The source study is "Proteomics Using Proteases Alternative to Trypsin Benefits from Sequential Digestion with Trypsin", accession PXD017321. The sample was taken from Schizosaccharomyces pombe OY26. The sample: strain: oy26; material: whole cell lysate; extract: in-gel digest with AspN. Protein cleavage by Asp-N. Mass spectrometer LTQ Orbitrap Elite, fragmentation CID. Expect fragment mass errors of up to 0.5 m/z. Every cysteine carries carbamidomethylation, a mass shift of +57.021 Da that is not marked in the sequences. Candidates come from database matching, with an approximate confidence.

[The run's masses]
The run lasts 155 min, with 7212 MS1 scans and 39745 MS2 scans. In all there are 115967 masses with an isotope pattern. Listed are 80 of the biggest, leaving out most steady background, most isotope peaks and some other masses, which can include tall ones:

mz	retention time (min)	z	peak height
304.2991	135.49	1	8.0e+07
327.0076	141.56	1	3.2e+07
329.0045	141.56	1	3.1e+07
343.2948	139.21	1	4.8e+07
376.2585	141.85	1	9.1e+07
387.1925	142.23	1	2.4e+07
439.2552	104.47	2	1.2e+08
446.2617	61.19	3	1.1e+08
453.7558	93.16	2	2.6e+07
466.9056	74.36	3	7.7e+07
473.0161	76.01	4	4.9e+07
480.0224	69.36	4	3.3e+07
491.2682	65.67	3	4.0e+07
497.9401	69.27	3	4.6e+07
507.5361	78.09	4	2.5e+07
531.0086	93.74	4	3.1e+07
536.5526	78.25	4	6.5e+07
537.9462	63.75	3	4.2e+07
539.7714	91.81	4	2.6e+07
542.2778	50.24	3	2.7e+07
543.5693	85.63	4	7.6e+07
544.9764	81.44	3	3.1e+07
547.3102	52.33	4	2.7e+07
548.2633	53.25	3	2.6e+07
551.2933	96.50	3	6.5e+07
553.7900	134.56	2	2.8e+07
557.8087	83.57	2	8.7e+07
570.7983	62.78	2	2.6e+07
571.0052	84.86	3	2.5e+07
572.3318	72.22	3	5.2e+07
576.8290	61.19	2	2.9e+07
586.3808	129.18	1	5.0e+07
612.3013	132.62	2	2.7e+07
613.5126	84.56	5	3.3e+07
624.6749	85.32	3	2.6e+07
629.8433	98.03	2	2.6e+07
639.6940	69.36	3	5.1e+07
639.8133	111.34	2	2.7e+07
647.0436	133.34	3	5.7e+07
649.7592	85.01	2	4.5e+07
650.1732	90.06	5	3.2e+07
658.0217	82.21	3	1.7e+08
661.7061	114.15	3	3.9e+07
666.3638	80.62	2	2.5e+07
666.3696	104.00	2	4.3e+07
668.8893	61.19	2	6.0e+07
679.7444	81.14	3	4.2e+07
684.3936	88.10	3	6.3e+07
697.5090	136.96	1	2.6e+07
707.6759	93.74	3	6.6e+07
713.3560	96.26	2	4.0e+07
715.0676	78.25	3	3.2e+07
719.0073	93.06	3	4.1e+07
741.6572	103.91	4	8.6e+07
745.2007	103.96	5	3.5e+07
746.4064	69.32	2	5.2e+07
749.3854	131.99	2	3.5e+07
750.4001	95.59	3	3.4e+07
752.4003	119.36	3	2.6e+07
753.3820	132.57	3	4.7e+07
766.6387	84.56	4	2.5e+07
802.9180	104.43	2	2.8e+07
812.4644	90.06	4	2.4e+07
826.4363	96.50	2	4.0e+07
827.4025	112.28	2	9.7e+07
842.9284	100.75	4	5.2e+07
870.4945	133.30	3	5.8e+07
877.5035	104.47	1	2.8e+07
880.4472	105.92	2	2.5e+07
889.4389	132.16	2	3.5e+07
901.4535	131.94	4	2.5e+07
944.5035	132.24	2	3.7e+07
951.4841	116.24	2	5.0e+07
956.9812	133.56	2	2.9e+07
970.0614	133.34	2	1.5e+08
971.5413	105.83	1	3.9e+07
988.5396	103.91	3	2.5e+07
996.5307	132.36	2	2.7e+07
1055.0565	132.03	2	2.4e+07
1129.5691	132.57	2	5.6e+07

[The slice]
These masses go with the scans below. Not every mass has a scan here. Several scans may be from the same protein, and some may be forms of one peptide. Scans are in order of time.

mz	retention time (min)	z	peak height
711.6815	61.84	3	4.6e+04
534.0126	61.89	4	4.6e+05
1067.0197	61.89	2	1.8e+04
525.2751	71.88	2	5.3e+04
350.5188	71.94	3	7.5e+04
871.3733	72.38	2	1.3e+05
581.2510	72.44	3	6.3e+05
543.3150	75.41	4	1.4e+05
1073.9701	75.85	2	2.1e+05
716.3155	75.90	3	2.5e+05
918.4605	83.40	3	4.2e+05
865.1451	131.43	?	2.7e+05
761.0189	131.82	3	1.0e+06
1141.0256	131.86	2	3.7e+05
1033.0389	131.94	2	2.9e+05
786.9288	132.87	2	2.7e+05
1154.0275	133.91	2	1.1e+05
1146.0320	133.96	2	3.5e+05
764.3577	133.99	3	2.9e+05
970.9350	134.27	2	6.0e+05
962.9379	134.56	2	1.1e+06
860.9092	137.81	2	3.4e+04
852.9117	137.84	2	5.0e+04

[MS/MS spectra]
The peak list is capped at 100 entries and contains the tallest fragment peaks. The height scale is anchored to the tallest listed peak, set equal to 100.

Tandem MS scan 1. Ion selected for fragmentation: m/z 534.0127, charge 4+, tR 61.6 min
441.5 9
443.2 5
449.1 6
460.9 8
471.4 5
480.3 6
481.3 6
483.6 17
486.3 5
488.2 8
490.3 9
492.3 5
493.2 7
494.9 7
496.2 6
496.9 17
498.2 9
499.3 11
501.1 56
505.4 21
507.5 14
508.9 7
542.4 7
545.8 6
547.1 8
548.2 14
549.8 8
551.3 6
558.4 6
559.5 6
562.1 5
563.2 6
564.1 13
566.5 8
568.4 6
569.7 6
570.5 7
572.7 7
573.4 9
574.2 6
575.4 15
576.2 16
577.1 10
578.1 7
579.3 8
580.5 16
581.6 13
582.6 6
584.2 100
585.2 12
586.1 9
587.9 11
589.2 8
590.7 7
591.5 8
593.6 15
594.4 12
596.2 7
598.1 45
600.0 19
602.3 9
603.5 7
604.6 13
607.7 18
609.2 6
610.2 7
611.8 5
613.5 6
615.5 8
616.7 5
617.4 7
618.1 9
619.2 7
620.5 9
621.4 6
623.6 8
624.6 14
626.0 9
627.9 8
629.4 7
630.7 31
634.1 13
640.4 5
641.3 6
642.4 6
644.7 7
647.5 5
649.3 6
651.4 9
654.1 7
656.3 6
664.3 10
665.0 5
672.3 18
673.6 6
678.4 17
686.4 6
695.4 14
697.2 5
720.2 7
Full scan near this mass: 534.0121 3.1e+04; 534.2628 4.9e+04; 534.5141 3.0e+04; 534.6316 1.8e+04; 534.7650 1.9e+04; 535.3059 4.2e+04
Candidate: DEKEAVSKYYPQFYHKT, probability 99%
Assigned peaks: y15+++ = 630.7; b6 = 672.3; y4 = 548.2; y5 = 695.4; b5 = 573.4

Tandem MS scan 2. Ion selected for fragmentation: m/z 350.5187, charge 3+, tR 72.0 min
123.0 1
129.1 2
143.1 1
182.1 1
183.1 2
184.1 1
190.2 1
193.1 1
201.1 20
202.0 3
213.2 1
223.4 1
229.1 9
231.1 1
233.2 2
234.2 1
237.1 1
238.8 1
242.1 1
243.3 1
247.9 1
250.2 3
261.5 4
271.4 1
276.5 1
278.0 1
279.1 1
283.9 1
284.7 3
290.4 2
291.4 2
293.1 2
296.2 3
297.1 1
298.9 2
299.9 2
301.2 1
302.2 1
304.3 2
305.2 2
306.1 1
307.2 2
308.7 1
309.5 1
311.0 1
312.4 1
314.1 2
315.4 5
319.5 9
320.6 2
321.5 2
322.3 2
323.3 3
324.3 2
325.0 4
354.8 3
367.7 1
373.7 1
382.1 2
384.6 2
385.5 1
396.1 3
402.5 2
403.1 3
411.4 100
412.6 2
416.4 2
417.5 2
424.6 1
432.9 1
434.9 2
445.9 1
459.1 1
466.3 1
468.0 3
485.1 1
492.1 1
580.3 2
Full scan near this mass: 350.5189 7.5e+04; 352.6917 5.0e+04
Candidate: DLIKNFHY, probability 99%
Assigned peaks: y6++ = 411.4; a2 = 201.1; y2 = 319.5; b2 = 229.1; y5++ = 354.8; y7++ = 468.0; y4 = 580.3

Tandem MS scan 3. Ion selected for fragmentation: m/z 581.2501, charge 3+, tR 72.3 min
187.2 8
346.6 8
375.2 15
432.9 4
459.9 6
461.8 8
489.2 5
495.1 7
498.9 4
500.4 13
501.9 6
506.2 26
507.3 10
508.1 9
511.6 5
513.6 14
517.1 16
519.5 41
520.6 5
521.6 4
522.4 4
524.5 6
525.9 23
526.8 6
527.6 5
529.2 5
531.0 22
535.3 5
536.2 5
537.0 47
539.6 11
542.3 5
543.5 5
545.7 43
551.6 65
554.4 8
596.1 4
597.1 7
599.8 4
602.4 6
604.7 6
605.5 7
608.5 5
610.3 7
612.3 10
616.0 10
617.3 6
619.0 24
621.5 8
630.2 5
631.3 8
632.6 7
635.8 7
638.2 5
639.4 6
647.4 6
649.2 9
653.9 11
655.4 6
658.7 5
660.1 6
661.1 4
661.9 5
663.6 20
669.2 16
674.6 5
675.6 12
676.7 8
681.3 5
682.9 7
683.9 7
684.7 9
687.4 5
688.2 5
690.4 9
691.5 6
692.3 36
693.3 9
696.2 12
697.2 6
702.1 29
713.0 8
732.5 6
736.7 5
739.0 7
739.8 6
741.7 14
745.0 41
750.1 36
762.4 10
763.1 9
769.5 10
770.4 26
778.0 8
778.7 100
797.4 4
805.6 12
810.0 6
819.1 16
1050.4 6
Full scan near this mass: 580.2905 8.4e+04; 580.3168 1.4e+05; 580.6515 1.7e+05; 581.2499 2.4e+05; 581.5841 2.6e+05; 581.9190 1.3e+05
Candidate: DAGPWHEEQWMNKN, probability 99%
Assigned peaks: y12++ = 778.7; y12+++ = 519.5; y5 = 692.3; y11++ = 750.1; y4 = 506.2; b10++ = 619.0; b9++ = 525.9; y3 = 375.2; y11+++ = 500.4; b13++ = 805.6; y8++ = 539.6; y12-H2O++ = 769.5; y4 isotope = 507.3; b11++ = 684.7; y5 isotope = 693.3; b8++ = 461.8; b2 = 187.2; b9 = 1050.4

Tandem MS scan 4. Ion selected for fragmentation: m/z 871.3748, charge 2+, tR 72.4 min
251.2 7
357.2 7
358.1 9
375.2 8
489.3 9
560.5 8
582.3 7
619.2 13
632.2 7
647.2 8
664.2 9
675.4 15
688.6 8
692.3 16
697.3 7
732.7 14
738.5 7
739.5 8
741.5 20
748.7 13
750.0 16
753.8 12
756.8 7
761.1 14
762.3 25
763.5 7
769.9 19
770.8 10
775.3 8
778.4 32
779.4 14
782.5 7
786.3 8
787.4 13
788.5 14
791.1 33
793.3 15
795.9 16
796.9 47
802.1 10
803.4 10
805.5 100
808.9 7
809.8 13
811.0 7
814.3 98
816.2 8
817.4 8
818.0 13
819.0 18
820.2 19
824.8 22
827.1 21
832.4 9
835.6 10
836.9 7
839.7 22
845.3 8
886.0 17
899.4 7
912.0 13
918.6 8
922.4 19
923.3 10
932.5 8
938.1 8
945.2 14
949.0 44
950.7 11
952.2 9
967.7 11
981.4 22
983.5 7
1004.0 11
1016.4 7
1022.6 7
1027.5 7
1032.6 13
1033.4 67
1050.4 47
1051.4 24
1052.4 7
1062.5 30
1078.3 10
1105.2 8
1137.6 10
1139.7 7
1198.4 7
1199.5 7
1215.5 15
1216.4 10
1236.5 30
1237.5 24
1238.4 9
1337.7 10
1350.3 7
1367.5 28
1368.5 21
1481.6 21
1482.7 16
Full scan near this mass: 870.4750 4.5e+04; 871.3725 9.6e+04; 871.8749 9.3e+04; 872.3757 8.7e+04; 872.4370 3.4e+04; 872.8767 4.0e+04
Same neutral mass as scan 3, in a different charge state and at about the same time. The peaks in common include scan 3's b9, b13++, y3, y5, y11++ and y12++.
Candidate: DAGPWHEEQWMNKN, probability 99%
Assigned peaks: b13++ = 805.5; y13++ = 814.3; b9-NH3 = 1033.4; b9 = 1050.4; y7 = 949.0; y12++ = 778.4; b10 = 1236.5; b11 = 1367.5; b9 isotope = 1051.4; b10 isotope = 1237.5; b11 isotope = 1368.5; b12 = 1481.6; b8 = 922.4; y6 = 820.2; b12 isotope = 1482.7; y5 = 692.3; y11++ = 750.0; b7 = 793.3; y9 = 1215.5; y9 isotope = 1216.4; b8 isotope = 923.3; y6-NH3 = 803.4; y8 = 1078.3; b6 = 664.2; y3-NH3 = 358.1; b7-H2O = 775.3; y3 = 375.2; y7-NH3 = 932.5; y9-NH3 = 1198.4; y3-H2O = 357.2

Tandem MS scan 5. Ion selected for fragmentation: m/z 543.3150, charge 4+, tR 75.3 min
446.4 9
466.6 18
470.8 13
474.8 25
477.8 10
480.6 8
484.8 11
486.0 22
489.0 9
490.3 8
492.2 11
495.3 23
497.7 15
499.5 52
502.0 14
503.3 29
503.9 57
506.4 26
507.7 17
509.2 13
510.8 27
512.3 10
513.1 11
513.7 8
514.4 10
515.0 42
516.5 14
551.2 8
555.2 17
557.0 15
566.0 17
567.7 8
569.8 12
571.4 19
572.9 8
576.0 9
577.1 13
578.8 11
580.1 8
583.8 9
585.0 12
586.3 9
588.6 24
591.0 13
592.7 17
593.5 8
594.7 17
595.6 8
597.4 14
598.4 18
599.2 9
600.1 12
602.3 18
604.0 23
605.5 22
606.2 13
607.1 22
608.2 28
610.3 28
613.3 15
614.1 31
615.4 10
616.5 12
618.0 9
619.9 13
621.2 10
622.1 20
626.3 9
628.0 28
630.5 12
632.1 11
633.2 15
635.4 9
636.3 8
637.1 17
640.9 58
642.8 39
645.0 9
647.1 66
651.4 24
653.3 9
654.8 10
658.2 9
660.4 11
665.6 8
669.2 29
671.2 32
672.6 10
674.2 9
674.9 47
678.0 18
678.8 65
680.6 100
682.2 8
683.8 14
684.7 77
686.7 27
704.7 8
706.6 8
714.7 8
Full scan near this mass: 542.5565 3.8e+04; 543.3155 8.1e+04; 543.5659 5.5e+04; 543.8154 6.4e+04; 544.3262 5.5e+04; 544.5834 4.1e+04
Candidate: DDLNKRIMLLKNQKQSLL, probability 90%
Assigned peaks: b17+++ = 680.6; b11++ = 671.2; b5 = 586.3

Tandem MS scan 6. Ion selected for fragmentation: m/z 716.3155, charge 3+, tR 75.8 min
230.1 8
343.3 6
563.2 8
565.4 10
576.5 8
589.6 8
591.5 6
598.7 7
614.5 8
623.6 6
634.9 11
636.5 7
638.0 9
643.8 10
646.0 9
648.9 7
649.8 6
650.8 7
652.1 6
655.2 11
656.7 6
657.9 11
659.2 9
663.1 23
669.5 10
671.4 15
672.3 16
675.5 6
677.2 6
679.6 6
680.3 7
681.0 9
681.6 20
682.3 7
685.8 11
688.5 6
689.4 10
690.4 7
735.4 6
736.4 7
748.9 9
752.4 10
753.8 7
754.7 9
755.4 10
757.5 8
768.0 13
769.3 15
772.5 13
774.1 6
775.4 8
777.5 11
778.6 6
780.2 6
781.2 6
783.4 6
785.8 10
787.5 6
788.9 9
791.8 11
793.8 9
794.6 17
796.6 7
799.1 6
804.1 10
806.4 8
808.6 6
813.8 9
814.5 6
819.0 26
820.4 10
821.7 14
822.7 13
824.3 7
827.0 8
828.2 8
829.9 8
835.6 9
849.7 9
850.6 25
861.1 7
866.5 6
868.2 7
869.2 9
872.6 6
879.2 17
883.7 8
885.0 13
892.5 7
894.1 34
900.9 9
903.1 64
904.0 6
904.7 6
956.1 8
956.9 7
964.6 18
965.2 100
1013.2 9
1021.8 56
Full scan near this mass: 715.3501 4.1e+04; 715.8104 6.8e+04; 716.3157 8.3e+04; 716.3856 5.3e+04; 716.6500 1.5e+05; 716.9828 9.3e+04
Candidate: DNLPAKLGGNCQCPGGCELS, probability 99%
Assigned peaks: b18++ = 965.2; y17++ = 903.1; b19++ = 1021.8; y17-H2O++ = 894.1; y15++ = 819.0; y8 = 879.2; b15++ = 791.8; b12++ = 634.9; b7 = 752.4; b16++ = 820.4; y5 = 565.4; b2 = 230.1; b7-NH3 = 735.4; b3 = 343.3; b9 = 866.5

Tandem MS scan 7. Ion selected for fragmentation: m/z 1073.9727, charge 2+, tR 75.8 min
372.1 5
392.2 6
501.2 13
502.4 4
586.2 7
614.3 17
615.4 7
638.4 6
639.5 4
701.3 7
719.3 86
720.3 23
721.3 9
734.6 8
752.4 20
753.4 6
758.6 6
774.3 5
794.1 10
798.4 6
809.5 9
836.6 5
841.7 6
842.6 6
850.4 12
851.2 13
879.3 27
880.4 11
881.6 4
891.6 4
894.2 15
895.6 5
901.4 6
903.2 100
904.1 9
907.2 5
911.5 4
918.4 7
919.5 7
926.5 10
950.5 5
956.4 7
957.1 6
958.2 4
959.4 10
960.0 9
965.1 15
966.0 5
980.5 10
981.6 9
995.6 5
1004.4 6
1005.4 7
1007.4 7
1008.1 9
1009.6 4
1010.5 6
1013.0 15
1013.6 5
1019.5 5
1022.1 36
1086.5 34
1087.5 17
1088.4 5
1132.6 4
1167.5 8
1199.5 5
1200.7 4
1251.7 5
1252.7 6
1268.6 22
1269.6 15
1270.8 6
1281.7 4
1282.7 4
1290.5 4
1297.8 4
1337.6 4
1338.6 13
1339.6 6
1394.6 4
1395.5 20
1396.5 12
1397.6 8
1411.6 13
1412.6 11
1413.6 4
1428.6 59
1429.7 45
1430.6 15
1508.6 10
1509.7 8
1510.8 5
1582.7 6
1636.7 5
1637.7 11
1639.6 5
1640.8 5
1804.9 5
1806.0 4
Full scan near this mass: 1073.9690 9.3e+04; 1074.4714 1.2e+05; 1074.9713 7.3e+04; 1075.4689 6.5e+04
Same neutral mass as scan 6, at another charge and at about the same time. The peaks in common include that scan's b7, b18++, y8 and y17++.
Candidate: DNLPAKLGGNCQCPGGCELS, probability 99%
Assigned peaks: y17++ = 903.2; y7 = 719.3; b13 = 1428.6; b13 isotope = 1429.7; y8 = 879.3; y7 isotope = 720.3; b12 = 1268.6; b7 = 752.4; y13 = 1395.5; b18++ = 965.1; b12 isotope = 1269.6; y12 = 1338.6; b13-NH3 = 1411.6; y13 isotope = 1396.5; y8 isotope = 880.4; b13-NH3 isotope = 1412.6; y14 = 1508.6; b10 = 980.5; y18++ = 959.4; b8 = 809.5; y14 isotope = 1509.7; y10 = 1167.5; y9 = 1007.4; y7-H2O = 701.3; b7 isotope = 753.4; y12 isotope = 1339.6; b15 = 1582.7; y17 = 1804.9; y15 = 1636.7; y17 isotope = 1806.0

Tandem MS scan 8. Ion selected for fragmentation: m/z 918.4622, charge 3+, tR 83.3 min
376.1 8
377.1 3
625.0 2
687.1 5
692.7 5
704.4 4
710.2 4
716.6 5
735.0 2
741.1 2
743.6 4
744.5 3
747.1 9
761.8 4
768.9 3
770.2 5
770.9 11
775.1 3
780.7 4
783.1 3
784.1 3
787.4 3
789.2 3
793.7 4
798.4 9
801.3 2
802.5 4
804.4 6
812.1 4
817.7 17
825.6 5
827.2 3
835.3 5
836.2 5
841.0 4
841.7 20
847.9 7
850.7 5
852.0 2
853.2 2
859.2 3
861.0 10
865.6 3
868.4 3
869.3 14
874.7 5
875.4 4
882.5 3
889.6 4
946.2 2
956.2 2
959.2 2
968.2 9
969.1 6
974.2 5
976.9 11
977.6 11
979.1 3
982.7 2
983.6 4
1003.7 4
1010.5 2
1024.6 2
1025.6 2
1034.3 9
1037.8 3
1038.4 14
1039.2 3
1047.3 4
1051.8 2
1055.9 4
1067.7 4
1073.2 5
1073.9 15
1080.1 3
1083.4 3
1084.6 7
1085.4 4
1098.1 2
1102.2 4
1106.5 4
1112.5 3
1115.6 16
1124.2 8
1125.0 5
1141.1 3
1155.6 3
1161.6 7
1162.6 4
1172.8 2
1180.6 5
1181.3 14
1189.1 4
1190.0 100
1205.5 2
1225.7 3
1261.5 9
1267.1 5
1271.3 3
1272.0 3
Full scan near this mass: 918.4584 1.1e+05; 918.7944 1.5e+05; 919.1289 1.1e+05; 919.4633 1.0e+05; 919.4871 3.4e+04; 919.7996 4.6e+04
Candidate: DPYPLTNPNAPLGHPGHLNSTQQATL, probability 99%
Assigned peaks: y23++ = 1190.0; b23+++ = 817.7; b20-H2O++ or b20-NH3++ = 1038.4; y19++ = 976.9; y20++ = 1034.3; y19-H2O++ = 968.2; b24++ = 1261.5; b3 = 376.1; b11 = 1180.6; b10 = 1083.4; b3 isotope = 377.1; y10 = 1112.5

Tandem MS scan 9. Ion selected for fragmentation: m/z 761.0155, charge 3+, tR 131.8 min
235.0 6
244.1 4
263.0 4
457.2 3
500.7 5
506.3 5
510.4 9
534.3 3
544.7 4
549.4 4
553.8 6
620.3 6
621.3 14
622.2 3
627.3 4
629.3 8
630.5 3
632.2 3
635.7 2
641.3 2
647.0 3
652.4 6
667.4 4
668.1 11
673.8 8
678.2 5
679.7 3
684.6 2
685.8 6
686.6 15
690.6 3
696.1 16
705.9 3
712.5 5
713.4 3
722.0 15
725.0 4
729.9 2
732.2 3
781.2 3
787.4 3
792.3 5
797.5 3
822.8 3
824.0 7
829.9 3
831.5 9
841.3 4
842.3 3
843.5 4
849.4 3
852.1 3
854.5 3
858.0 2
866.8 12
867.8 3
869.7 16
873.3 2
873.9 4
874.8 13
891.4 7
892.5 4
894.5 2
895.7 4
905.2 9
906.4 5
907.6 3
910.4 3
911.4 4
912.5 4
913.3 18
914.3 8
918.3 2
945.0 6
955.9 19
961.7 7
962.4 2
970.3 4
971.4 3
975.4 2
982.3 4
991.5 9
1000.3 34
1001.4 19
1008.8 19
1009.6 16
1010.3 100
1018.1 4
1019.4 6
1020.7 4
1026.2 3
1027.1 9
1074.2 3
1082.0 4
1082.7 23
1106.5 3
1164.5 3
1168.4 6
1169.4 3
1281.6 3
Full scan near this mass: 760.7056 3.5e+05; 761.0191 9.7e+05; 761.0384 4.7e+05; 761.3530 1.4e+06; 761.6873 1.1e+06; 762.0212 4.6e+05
Candidate: DFPLFTAVYNISYEDM(ox)DPK, probability 99%
Assigned peaks: y17++ or b17-H2O++ = 1010.3; y8 = 1000.3; y8 isotope = 1001.4; y7 = 913.3; y11++ = 696.1; y5 = 621.3; y14++ = 831.5; y15++ = 905.2; y7 isotope = 914.3; b8 = 891.4; b5 = 620.3; b10 = 1168.4; a2 = 235.0; b7 = 792.3; y4 = 506.3; b2 = 263.0; b8 isotope = 892.5; y2 = 244.1; b11 = 1281.6; y5 isotope = 622.2; b10 isotope = 1169.4

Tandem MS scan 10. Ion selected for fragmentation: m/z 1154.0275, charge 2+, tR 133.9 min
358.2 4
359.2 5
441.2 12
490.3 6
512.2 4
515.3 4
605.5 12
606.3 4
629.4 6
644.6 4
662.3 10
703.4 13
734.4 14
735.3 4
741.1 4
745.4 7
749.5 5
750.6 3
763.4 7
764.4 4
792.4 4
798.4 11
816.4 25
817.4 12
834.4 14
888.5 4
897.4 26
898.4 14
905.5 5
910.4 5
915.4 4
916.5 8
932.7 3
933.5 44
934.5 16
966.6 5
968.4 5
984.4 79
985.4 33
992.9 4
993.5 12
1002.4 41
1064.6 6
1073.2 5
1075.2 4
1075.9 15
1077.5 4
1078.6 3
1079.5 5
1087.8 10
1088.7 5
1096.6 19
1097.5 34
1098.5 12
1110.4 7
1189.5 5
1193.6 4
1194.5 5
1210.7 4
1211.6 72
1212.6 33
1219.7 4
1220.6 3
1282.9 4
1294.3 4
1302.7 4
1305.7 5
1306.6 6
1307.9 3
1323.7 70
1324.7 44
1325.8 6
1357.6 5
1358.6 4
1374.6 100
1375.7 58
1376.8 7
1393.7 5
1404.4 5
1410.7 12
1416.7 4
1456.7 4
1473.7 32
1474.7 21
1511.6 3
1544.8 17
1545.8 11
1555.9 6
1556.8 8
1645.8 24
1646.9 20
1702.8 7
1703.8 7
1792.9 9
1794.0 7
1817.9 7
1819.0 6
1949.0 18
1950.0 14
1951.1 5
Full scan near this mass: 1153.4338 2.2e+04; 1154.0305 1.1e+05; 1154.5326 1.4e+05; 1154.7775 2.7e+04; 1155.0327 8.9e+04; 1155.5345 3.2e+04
Candidate: (ac)-DFPLFTAVYNISYEDMDPK, probability 80%
Assigned peaks: y11 = 1374.6; y8 = 984.4; y10 = 1211.6; b11 = 1323.7; y11 isotope = 1375.7; b11 isotope = 1324.7; b8 = 933.5; y17++ = 1002.4; y9 = 1097.5; y10 isotope = 1212.6; y8 isotope = 985.4; y12 = 1473.7; y7 = 897.4; b7-H2O = 816.4; y14 = 1645.8; y12 isotope = 1474.7; y14 isotope = 1646.9; b9 = 1096.6; b16 = 1949.0; y13 = 1544.8; b8 isotope = 934.5; y18++ = 1075.9; b16 isotope = 1950.0; b7 = 834.4; y7 isotope = 898.4; y6 = 734.4; b7-H2O isotope = 817.4; y5 = 605.5; y9 isotope = 1098.5; b12 = 1410.7; y13 isotope = 1545.8; b5 = 662.3; y15 = 1792.9; b8-NH3 = 916.5; b13-NH3 = 1556.8; b14 = 1702.8; b14 isotope = 1703.8; b6 = 763.4; b6-H2O = 745.4; y15 isotope = 1794.0; b15 = 1817.9; b15 isotope = 1819.0; b13-H2O = 1555.9; y4 = 490.3; b11-NH3 = 1306.6; y9-H2O = 1079.5; b12-NH3 = 1393.7; b11-H2O = 1305.7; a8 = 905.5; y3 = 359.2; y11-NH3 = 1357.6; y10-NH3 = 1194.5; b10 = 1210.7; b4 = 515.3; b8-H2O = 915.4; y11-NH3 isotope = 1358.6; y12-NH3 = 1456.7; b6 isotope = 764.4

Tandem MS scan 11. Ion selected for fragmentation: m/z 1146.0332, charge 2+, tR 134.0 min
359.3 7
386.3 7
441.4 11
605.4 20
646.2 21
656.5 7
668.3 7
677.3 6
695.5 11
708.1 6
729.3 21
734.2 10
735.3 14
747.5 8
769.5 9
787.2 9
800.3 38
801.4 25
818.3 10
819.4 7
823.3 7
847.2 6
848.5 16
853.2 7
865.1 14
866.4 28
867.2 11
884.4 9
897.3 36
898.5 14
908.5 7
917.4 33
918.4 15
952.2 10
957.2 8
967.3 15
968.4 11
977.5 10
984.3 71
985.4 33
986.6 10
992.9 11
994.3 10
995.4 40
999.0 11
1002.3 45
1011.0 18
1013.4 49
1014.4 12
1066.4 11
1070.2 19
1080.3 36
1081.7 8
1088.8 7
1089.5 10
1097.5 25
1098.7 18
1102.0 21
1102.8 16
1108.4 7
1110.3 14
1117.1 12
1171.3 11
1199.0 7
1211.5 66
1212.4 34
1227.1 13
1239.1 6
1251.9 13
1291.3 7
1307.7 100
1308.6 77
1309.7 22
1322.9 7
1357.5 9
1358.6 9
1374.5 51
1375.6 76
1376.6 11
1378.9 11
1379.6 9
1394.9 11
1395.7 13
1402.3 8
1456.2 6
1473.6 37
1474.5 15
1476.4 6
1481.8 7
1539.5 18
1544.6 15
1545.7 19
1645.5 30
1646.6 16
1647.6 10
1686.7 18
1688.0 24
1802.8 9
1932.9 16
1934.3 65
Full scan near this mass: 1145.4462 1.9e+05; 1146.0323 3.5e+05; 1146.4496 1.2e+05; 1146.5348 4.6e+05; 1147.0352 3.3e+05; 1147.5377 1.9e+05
Candidate: (+26)-DFPLFTAVYNISYEDMDPK, probability 85%
Assigned peaks: b11 = 1307.7; b11 isotope = 1308.6; y8 = 984.3; y10 = 1211.5; y11 = 1374.5; y17++ = 1002.3; b7-H2O = 800.3; y12 = 1473.6; y7 = 897.3; y10 isotope = 1212.4; y8 isotope = 985.4; b8 = 917.4; y14 = 1645.5; y9 = 1097.5; b7-H2O isotope = 801.4; b5 = 646.2; b6-H2O = 729.3; y5 = 605.4; b14 = 1686.7; y14 isotope = 1646.6; b16 = 1932.9; b8 isotope = 918.4; y8-NH3 = 967.3; y12 isotope = 1474.5; y13 = 1544.6; y7 isotope = 898.5; y8-NH3 isotope = 968.4; y6 = 734.2; b7 = 818.3; y11-NH3 isotope = 1358.6; y11-NH3 = 1357.5; b3 = 386.3; y14++ = 823.3; y3 = 359.3

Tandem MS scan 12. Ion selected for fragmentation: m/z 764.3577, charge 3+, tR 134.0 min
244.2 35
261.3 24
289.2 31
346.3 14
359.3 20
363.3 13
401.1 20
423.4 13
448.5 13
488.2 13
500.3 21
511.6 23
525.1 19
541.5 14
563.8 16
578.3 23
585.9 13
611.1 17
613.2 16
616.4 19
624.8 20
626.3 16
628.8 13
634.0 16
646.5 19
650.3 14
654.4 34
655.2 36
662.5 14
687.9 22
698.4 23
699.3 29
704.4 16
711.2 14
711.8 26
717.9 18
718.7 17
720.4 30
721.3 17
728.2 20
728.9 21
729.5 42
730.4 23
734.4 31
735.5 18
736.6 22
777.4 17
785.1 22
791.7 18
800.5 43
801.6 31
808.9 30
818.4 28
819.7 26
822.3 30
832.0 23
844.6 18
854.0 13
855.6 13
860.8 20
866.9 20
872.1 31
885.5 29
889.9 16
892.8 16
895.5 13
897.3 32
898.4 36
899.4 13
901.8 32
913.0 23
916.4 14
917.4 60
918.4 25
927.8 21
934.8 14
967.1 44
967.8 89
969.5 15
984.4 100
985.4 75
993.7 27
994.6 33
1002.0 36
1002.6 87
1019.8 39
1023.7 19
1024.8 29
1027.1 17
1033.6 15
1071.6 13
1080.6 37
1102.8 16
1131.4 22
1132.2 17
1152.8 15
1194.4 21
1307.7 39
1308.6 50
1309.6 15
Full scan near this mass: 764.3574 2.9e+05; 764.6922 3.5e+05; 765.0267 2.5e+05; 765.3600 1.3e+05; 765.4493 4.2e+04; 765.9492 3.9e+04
The same neutral mass as scan 11, in a different charge state and at about the same time. Shared peaks include that scan's b7, b8, b11, y3, y6, y7, y8 and y17++.
Candidate: (+26)-DFPLFTAVYNISYEDMDPK, probability 80%
Assigned peaks: y8 = 984.4; y8 isotope = 985.4; b8 = 917.4; b16++ = 967.1; b11 = 1307.7; b9 = 1080.6; y17++ = 1002.0; y2 = 244.2; b11++ = 654.4; b15++ = 901.8; y7 = 897.3; b2 = 289.2; y6 = 734.4; b17++ = 1024.8; b7 = 818.4; b8 isotope = 918.4; y11++ = 687.9; y3 = 359.3; b5 = 646.5; y6 isotope = 735.5

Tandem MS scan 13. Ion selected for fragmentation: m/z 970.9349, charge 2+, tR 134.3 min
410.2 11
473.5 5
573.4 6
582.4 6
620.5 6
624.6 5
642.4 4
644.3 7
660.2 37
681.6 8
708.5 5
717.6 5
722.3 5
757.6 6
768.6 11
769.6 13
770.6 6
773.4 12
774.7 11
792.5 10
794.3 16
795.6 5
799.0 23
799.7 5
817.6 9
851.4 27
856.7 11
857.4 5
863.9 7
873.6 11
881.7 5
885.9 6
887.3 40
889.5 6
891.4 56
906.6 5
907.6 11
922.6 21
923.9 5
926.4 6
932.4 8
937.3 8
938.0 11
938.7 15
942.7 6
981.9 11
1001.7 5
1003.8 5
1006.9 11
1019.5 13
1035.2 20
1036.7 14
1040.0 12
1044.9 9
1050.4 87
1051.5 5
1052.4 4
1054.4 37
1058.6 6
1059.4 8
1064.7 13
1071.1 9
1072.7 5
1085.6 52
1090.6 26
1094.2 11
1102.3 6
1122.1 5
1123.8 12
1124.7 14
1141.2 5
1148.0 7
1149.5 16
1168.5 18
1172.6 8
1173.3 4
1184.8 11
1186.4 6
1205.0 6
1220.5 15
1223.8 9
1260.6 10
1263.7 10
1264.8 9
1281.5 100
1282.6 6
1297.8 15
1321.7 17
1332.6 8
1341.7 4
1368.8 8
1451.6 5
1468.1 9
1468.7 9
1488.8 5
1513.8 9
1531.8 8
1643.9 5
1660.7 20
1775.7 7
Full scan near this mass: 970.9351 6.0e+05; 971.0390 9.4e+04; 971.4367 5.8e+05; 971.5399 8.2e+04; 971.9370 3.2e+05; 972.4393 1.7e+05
Against scan 9, this peptide measures about 340.17 Da lighter. The peaks in common include that scan's b8, b10 and b11. Moved by the same mass: that scan's y8 to 660.2 (y5 here).
Candidate: DFPLFTAVYNISYEDM(ox), probability 99%
Assigned peaks: b11 = 1281.5; y8 = 1050.4; b8 = 891.4; y7 = 887.3; y5 = 660.2; b9 = 1054.4; b14 = 1660.7; b10 = 1168.5; y9 = 1149.5; y10 = 1220.5; y3 = 410.2; b11-H2O = 1263.7; b13-H2O = 1513.8; b11-H2O isotope = 1264.8; y12 = 1468.7; b13 = 1531.8; b12 = 1368.8; b15 = 1775.7; b11 isotope = 1282.6; y8 isotope = 1051.5; y12-NH3 = 1451.6; b14-NH3 = 1643.9

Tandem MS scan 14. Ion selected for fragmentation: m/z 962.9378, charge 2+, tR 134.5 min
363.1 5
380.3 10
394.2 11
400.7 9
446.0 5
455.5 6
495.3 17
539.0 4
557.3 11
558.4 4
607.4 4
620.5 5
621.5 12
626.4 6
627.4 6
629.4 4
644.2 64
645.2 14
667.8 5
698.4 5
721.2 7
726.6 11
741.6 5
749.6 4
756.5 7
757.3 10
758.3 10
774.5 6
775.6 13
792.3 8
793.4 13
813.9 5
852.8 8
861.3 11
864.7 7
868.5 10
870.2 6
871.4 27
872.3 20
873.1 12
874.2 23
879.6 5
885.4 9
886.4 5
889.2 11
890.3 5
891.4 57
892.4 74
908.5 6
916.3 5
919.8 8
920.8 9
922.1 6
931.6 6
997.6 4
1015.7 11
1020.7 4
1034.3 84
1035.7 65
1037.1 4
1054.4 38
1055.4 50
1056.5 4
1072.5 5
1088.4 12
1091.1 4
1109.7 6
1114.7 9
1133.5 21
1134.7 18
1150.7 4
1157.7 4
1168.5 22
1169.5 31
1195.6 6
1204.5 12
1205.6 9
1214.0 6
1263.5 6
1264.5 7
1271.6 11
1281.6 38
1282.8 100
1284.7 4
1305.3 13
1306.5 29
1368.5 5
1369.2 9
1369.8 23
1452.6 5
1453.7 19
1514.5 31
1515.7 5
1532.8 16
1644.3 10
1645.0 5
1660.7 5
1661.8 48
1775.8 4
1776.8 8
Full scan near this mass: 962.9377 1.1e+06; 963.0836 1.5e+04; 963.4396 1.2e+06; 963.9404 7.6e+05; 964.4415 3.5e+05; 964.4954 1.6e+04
Relative to scan 13, this peptide measures about 15.99 Da lighter. The peaks in common include scan 13's b8, b9, b10, b11, b12, b14 and b15. Shifted by that mass: scan 13's y3 to 394.2, y5 to 644.2, y7 to 871.4, y8 to 1034.3, y9 to 1133.5.
Candidate: DFPLFTAVYNISYEDM, probability 99%
Assigned peaks: y8 = 1034.3; y5 = 644.2; b8 = 891.4; b9 = 1054.4; b11 = 1281.6; y7 = 871.4; b10 = 1168.5; y9 = 1133.5; y5 isotope = 645.2; y10 = 1204.5; y3 = 394.2; y6 = 757.3; y10 isotope = 1205.6; b7 = 792.3; b11-NH3 = 1264.5; b6 = 721.2; b11-H2O = 1263.5; b14 = 1660.7; y12 = 1452.6; b12 = 1368.5; b15 = 1775.8

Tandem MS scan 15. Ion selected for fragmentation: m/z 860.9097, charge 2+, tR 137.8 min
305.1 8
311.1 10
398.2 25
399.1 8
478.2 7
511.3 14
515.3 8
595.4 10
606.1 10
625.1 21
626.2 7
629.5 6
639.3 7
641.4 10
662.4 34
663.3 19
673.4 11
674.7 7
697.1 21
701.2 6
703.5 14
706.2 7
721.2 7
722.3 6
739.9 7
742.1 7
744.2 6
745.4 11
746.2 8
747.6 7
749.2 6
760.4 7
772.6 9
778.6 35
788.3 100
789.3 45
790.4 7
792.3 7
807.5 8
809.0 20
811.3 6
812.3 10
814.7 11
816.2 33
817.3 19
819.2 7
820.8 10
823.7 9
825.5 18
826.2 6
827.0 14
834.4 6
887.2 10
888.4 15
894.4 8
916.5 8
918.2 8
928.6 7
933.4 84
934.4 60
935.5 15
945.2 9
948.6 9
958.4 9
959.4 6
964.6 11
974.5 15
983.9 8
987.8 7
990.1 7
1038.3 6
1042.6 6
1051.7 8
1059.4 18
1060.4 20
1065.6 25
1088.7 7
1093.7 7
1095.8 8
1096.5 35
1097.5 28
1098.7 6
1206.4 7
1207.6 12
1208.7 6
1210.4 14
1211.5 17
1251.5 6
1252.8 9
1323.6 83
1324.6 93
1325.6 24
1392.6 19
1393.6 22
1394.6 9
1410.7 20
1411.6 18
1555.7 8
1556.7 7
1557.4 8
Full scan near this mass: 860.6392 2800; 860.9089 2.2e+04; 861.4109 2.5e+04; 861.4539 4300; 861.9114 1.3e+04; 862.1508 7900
Candidate: (ac)-DFPLFTAVYNISYE, probability 85%
Assigned peaks: y6 = 788.3; b8 = 933.4; b11 = 1323.6; b8 isotope = 934.4; y6 isotope = 789.3; b9 = 1096.5; b5 = 662.4; b7-H2O = 816.2; b9 isotope = 1097.5; b12-NH3 = 1393.6; y5 = 625.1; b12 = 1410.7; b12-H2O = 1392.6; b5 isotope = 663.3; b7-H2O isotope = 817.3; b12 isotope = 1411.6; y9 = 1059.4; y4 = 511.3; b10 = 1210.4; y2 = 311.1; b12-NH3 isotope = 1394.6; y8 = 958.4; b4 = 515.3; b13-H2O = 1555.7; b2 = 305.1; y5 isotope = 626.2; y10 = 1206.4; b7 = 834.4; y8 isotope = 959.4

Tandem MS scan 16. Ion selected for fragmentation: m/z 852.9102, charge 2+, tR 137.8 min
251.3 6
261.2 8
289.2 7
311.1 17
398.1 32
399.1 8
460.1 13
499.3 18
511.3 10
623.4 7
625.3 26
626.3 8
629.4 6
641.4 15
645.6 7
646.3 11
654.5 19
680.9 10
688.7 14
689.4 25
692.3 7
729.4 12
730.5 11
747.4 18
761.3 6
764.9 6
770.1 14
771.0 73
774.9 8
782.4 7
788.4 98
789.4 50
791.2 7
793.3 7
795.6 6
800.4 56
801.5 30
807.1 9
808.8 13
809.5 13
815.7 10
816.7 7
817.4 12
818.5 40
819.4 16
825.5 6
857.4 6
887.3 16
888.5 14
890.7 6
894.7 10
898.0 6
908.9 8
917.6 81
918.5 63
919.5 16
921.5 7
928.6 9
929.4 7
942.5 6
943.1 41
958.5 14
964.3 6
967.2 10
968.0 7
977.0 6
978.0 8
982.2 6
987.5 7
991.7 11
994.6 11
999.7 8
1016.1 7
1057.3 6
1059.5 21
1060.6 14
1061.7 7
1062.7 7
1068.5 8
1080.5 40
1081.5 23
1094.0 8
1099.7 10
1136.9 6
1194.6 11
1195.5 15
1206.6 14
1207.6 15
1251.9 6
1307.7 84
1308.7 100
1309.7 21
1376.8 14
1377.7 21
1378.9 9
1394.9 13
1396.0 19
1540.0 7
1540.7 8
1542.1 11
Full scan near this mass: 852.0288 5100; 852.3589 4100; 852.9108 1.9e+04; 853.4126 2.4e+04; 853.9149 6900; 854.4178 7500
Relative to scan 11, the neutral mass is about 586.25 Da lighter. The peaks in common include scan 11's b5, b7, b8 and b11. Shifted by that mass: scan 11's y7 to 311.1 (y2 here), y8 to 398.1 (y3 here), y9 to 511.3 (y4 here), y10 to 625.3 (y5 here), y11 to 788.4 (y6 here).
Candidate: (+26)-DFPLFTAVYNISYE, probability 85%
Assigned peaks: y6 = 788.4; b11 = 1307.7; b8 = 917.6; b7-H2O = 800.4; y6 isotope = 789.4; b9 = 1080.5; b7 = 818.5; y3 = 398.1; b7-H2O isotope = 801.5; y5 = 625.3; b9 isotope = 1081.5; y9 = 1059.5; b12-NH3 = 1377.7; b4 = 499.3; b6 = 747.4; y2 = 311.1; b7 isotope = 819.4; y7 = 887.3; b12-H2O = 1376.8; y9 isotope = 1060.6; y10 = 1206.6; y8 = 958.5; b12 = 1394.9; b6-H2O = 729.4; b5 = 646.3; b10 = 1194.6; y4 = 511.3; b12-NH3 isotope = 1378.9; y5 isotope = 626.3; y3 isotope = 399.1; b13-NH3 = 1540.7; a2 = 261.2; b9-H2O = 1062.7; b2 = 289.2

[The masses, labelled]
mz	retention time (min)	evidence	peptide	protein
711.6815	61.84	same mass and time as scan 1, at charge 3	DEKEAVSKYYPQFYHKT	sec14
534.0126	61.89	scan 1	DEKEAVSKYYPQFYHKT	sec14
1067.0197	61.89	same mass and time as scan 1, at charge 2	DEKEAVSKYYPQFYHKT	sec14
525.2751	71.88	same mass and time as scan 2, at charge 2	DLIKNFHY	sec14
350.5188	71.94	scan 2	DLIKNFHY	sec14
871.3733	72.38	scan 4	DAGPWHEEQWMNKN	sec14
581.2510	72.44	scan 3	DAGPWHEEQWMNKN	sec14
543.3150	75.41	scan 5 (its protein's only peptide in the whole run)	DDLNKRIMLLKNQKQSLL	psm3 (rests on one peptide)
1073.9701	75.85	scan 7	DNLPAKLGGNCQCPGGCELS	sec14
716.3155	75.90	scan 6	DNLPAKLGGNCQCPGGCELS	sec14
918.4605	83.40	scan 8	DPYPLTNPNAPLGHPGHLNSTQQATL	sec14
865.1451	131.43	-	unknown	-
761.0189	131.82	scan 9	DFPLFTAVYNISYEDM(ox)DPK	gpd1
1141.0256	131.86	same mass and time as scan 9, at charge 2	DFPLFTAVYNISYEDM(ox)DPK	gpd1
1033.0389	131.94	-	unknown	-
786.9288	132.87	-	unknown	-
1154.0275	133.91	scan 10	(ac)-DFPLFTAVYNISYEDMDPK (uncertain)	gpd1, if the peptide is right
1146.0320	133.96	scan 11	(+26)-DFPLFTAVYNISYEDMDPK	gpd1
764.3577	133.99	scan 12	(+26)-DFPLFTAVYNISYEDMDPK (uncertain)	gpd1, if the peptide is right
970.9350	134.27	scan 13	DFPLFTAVYNISYEDM(ox)	gpd1
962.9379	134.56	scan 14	DFPLFTAVYNISYEDM	gpd1
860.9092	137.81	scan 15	(ac)-DFPLFTAVYNISYE	gpd1
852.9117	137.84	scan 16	(+26)-DFPLFTAVYNISYE	gpd1

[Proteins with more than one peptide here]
- Scans 1, 2, 3, 4, 6, 7 and 8: 5 peptides of Sec14 cytosolic factor (sec14, Q10137). These scans cover residues 7-32, 85-109 and 253-286 of its 286 residues.
- Scans 9, 11, 13, 14, 15 and 16: 3 peptides of Glycerol-3-phosphate dehydrogenase [NAD(+)] 1 (gpd1, P21696). These scans cover residues 345-363 of its 385 residues. Scans 10 and 12 may belong here too.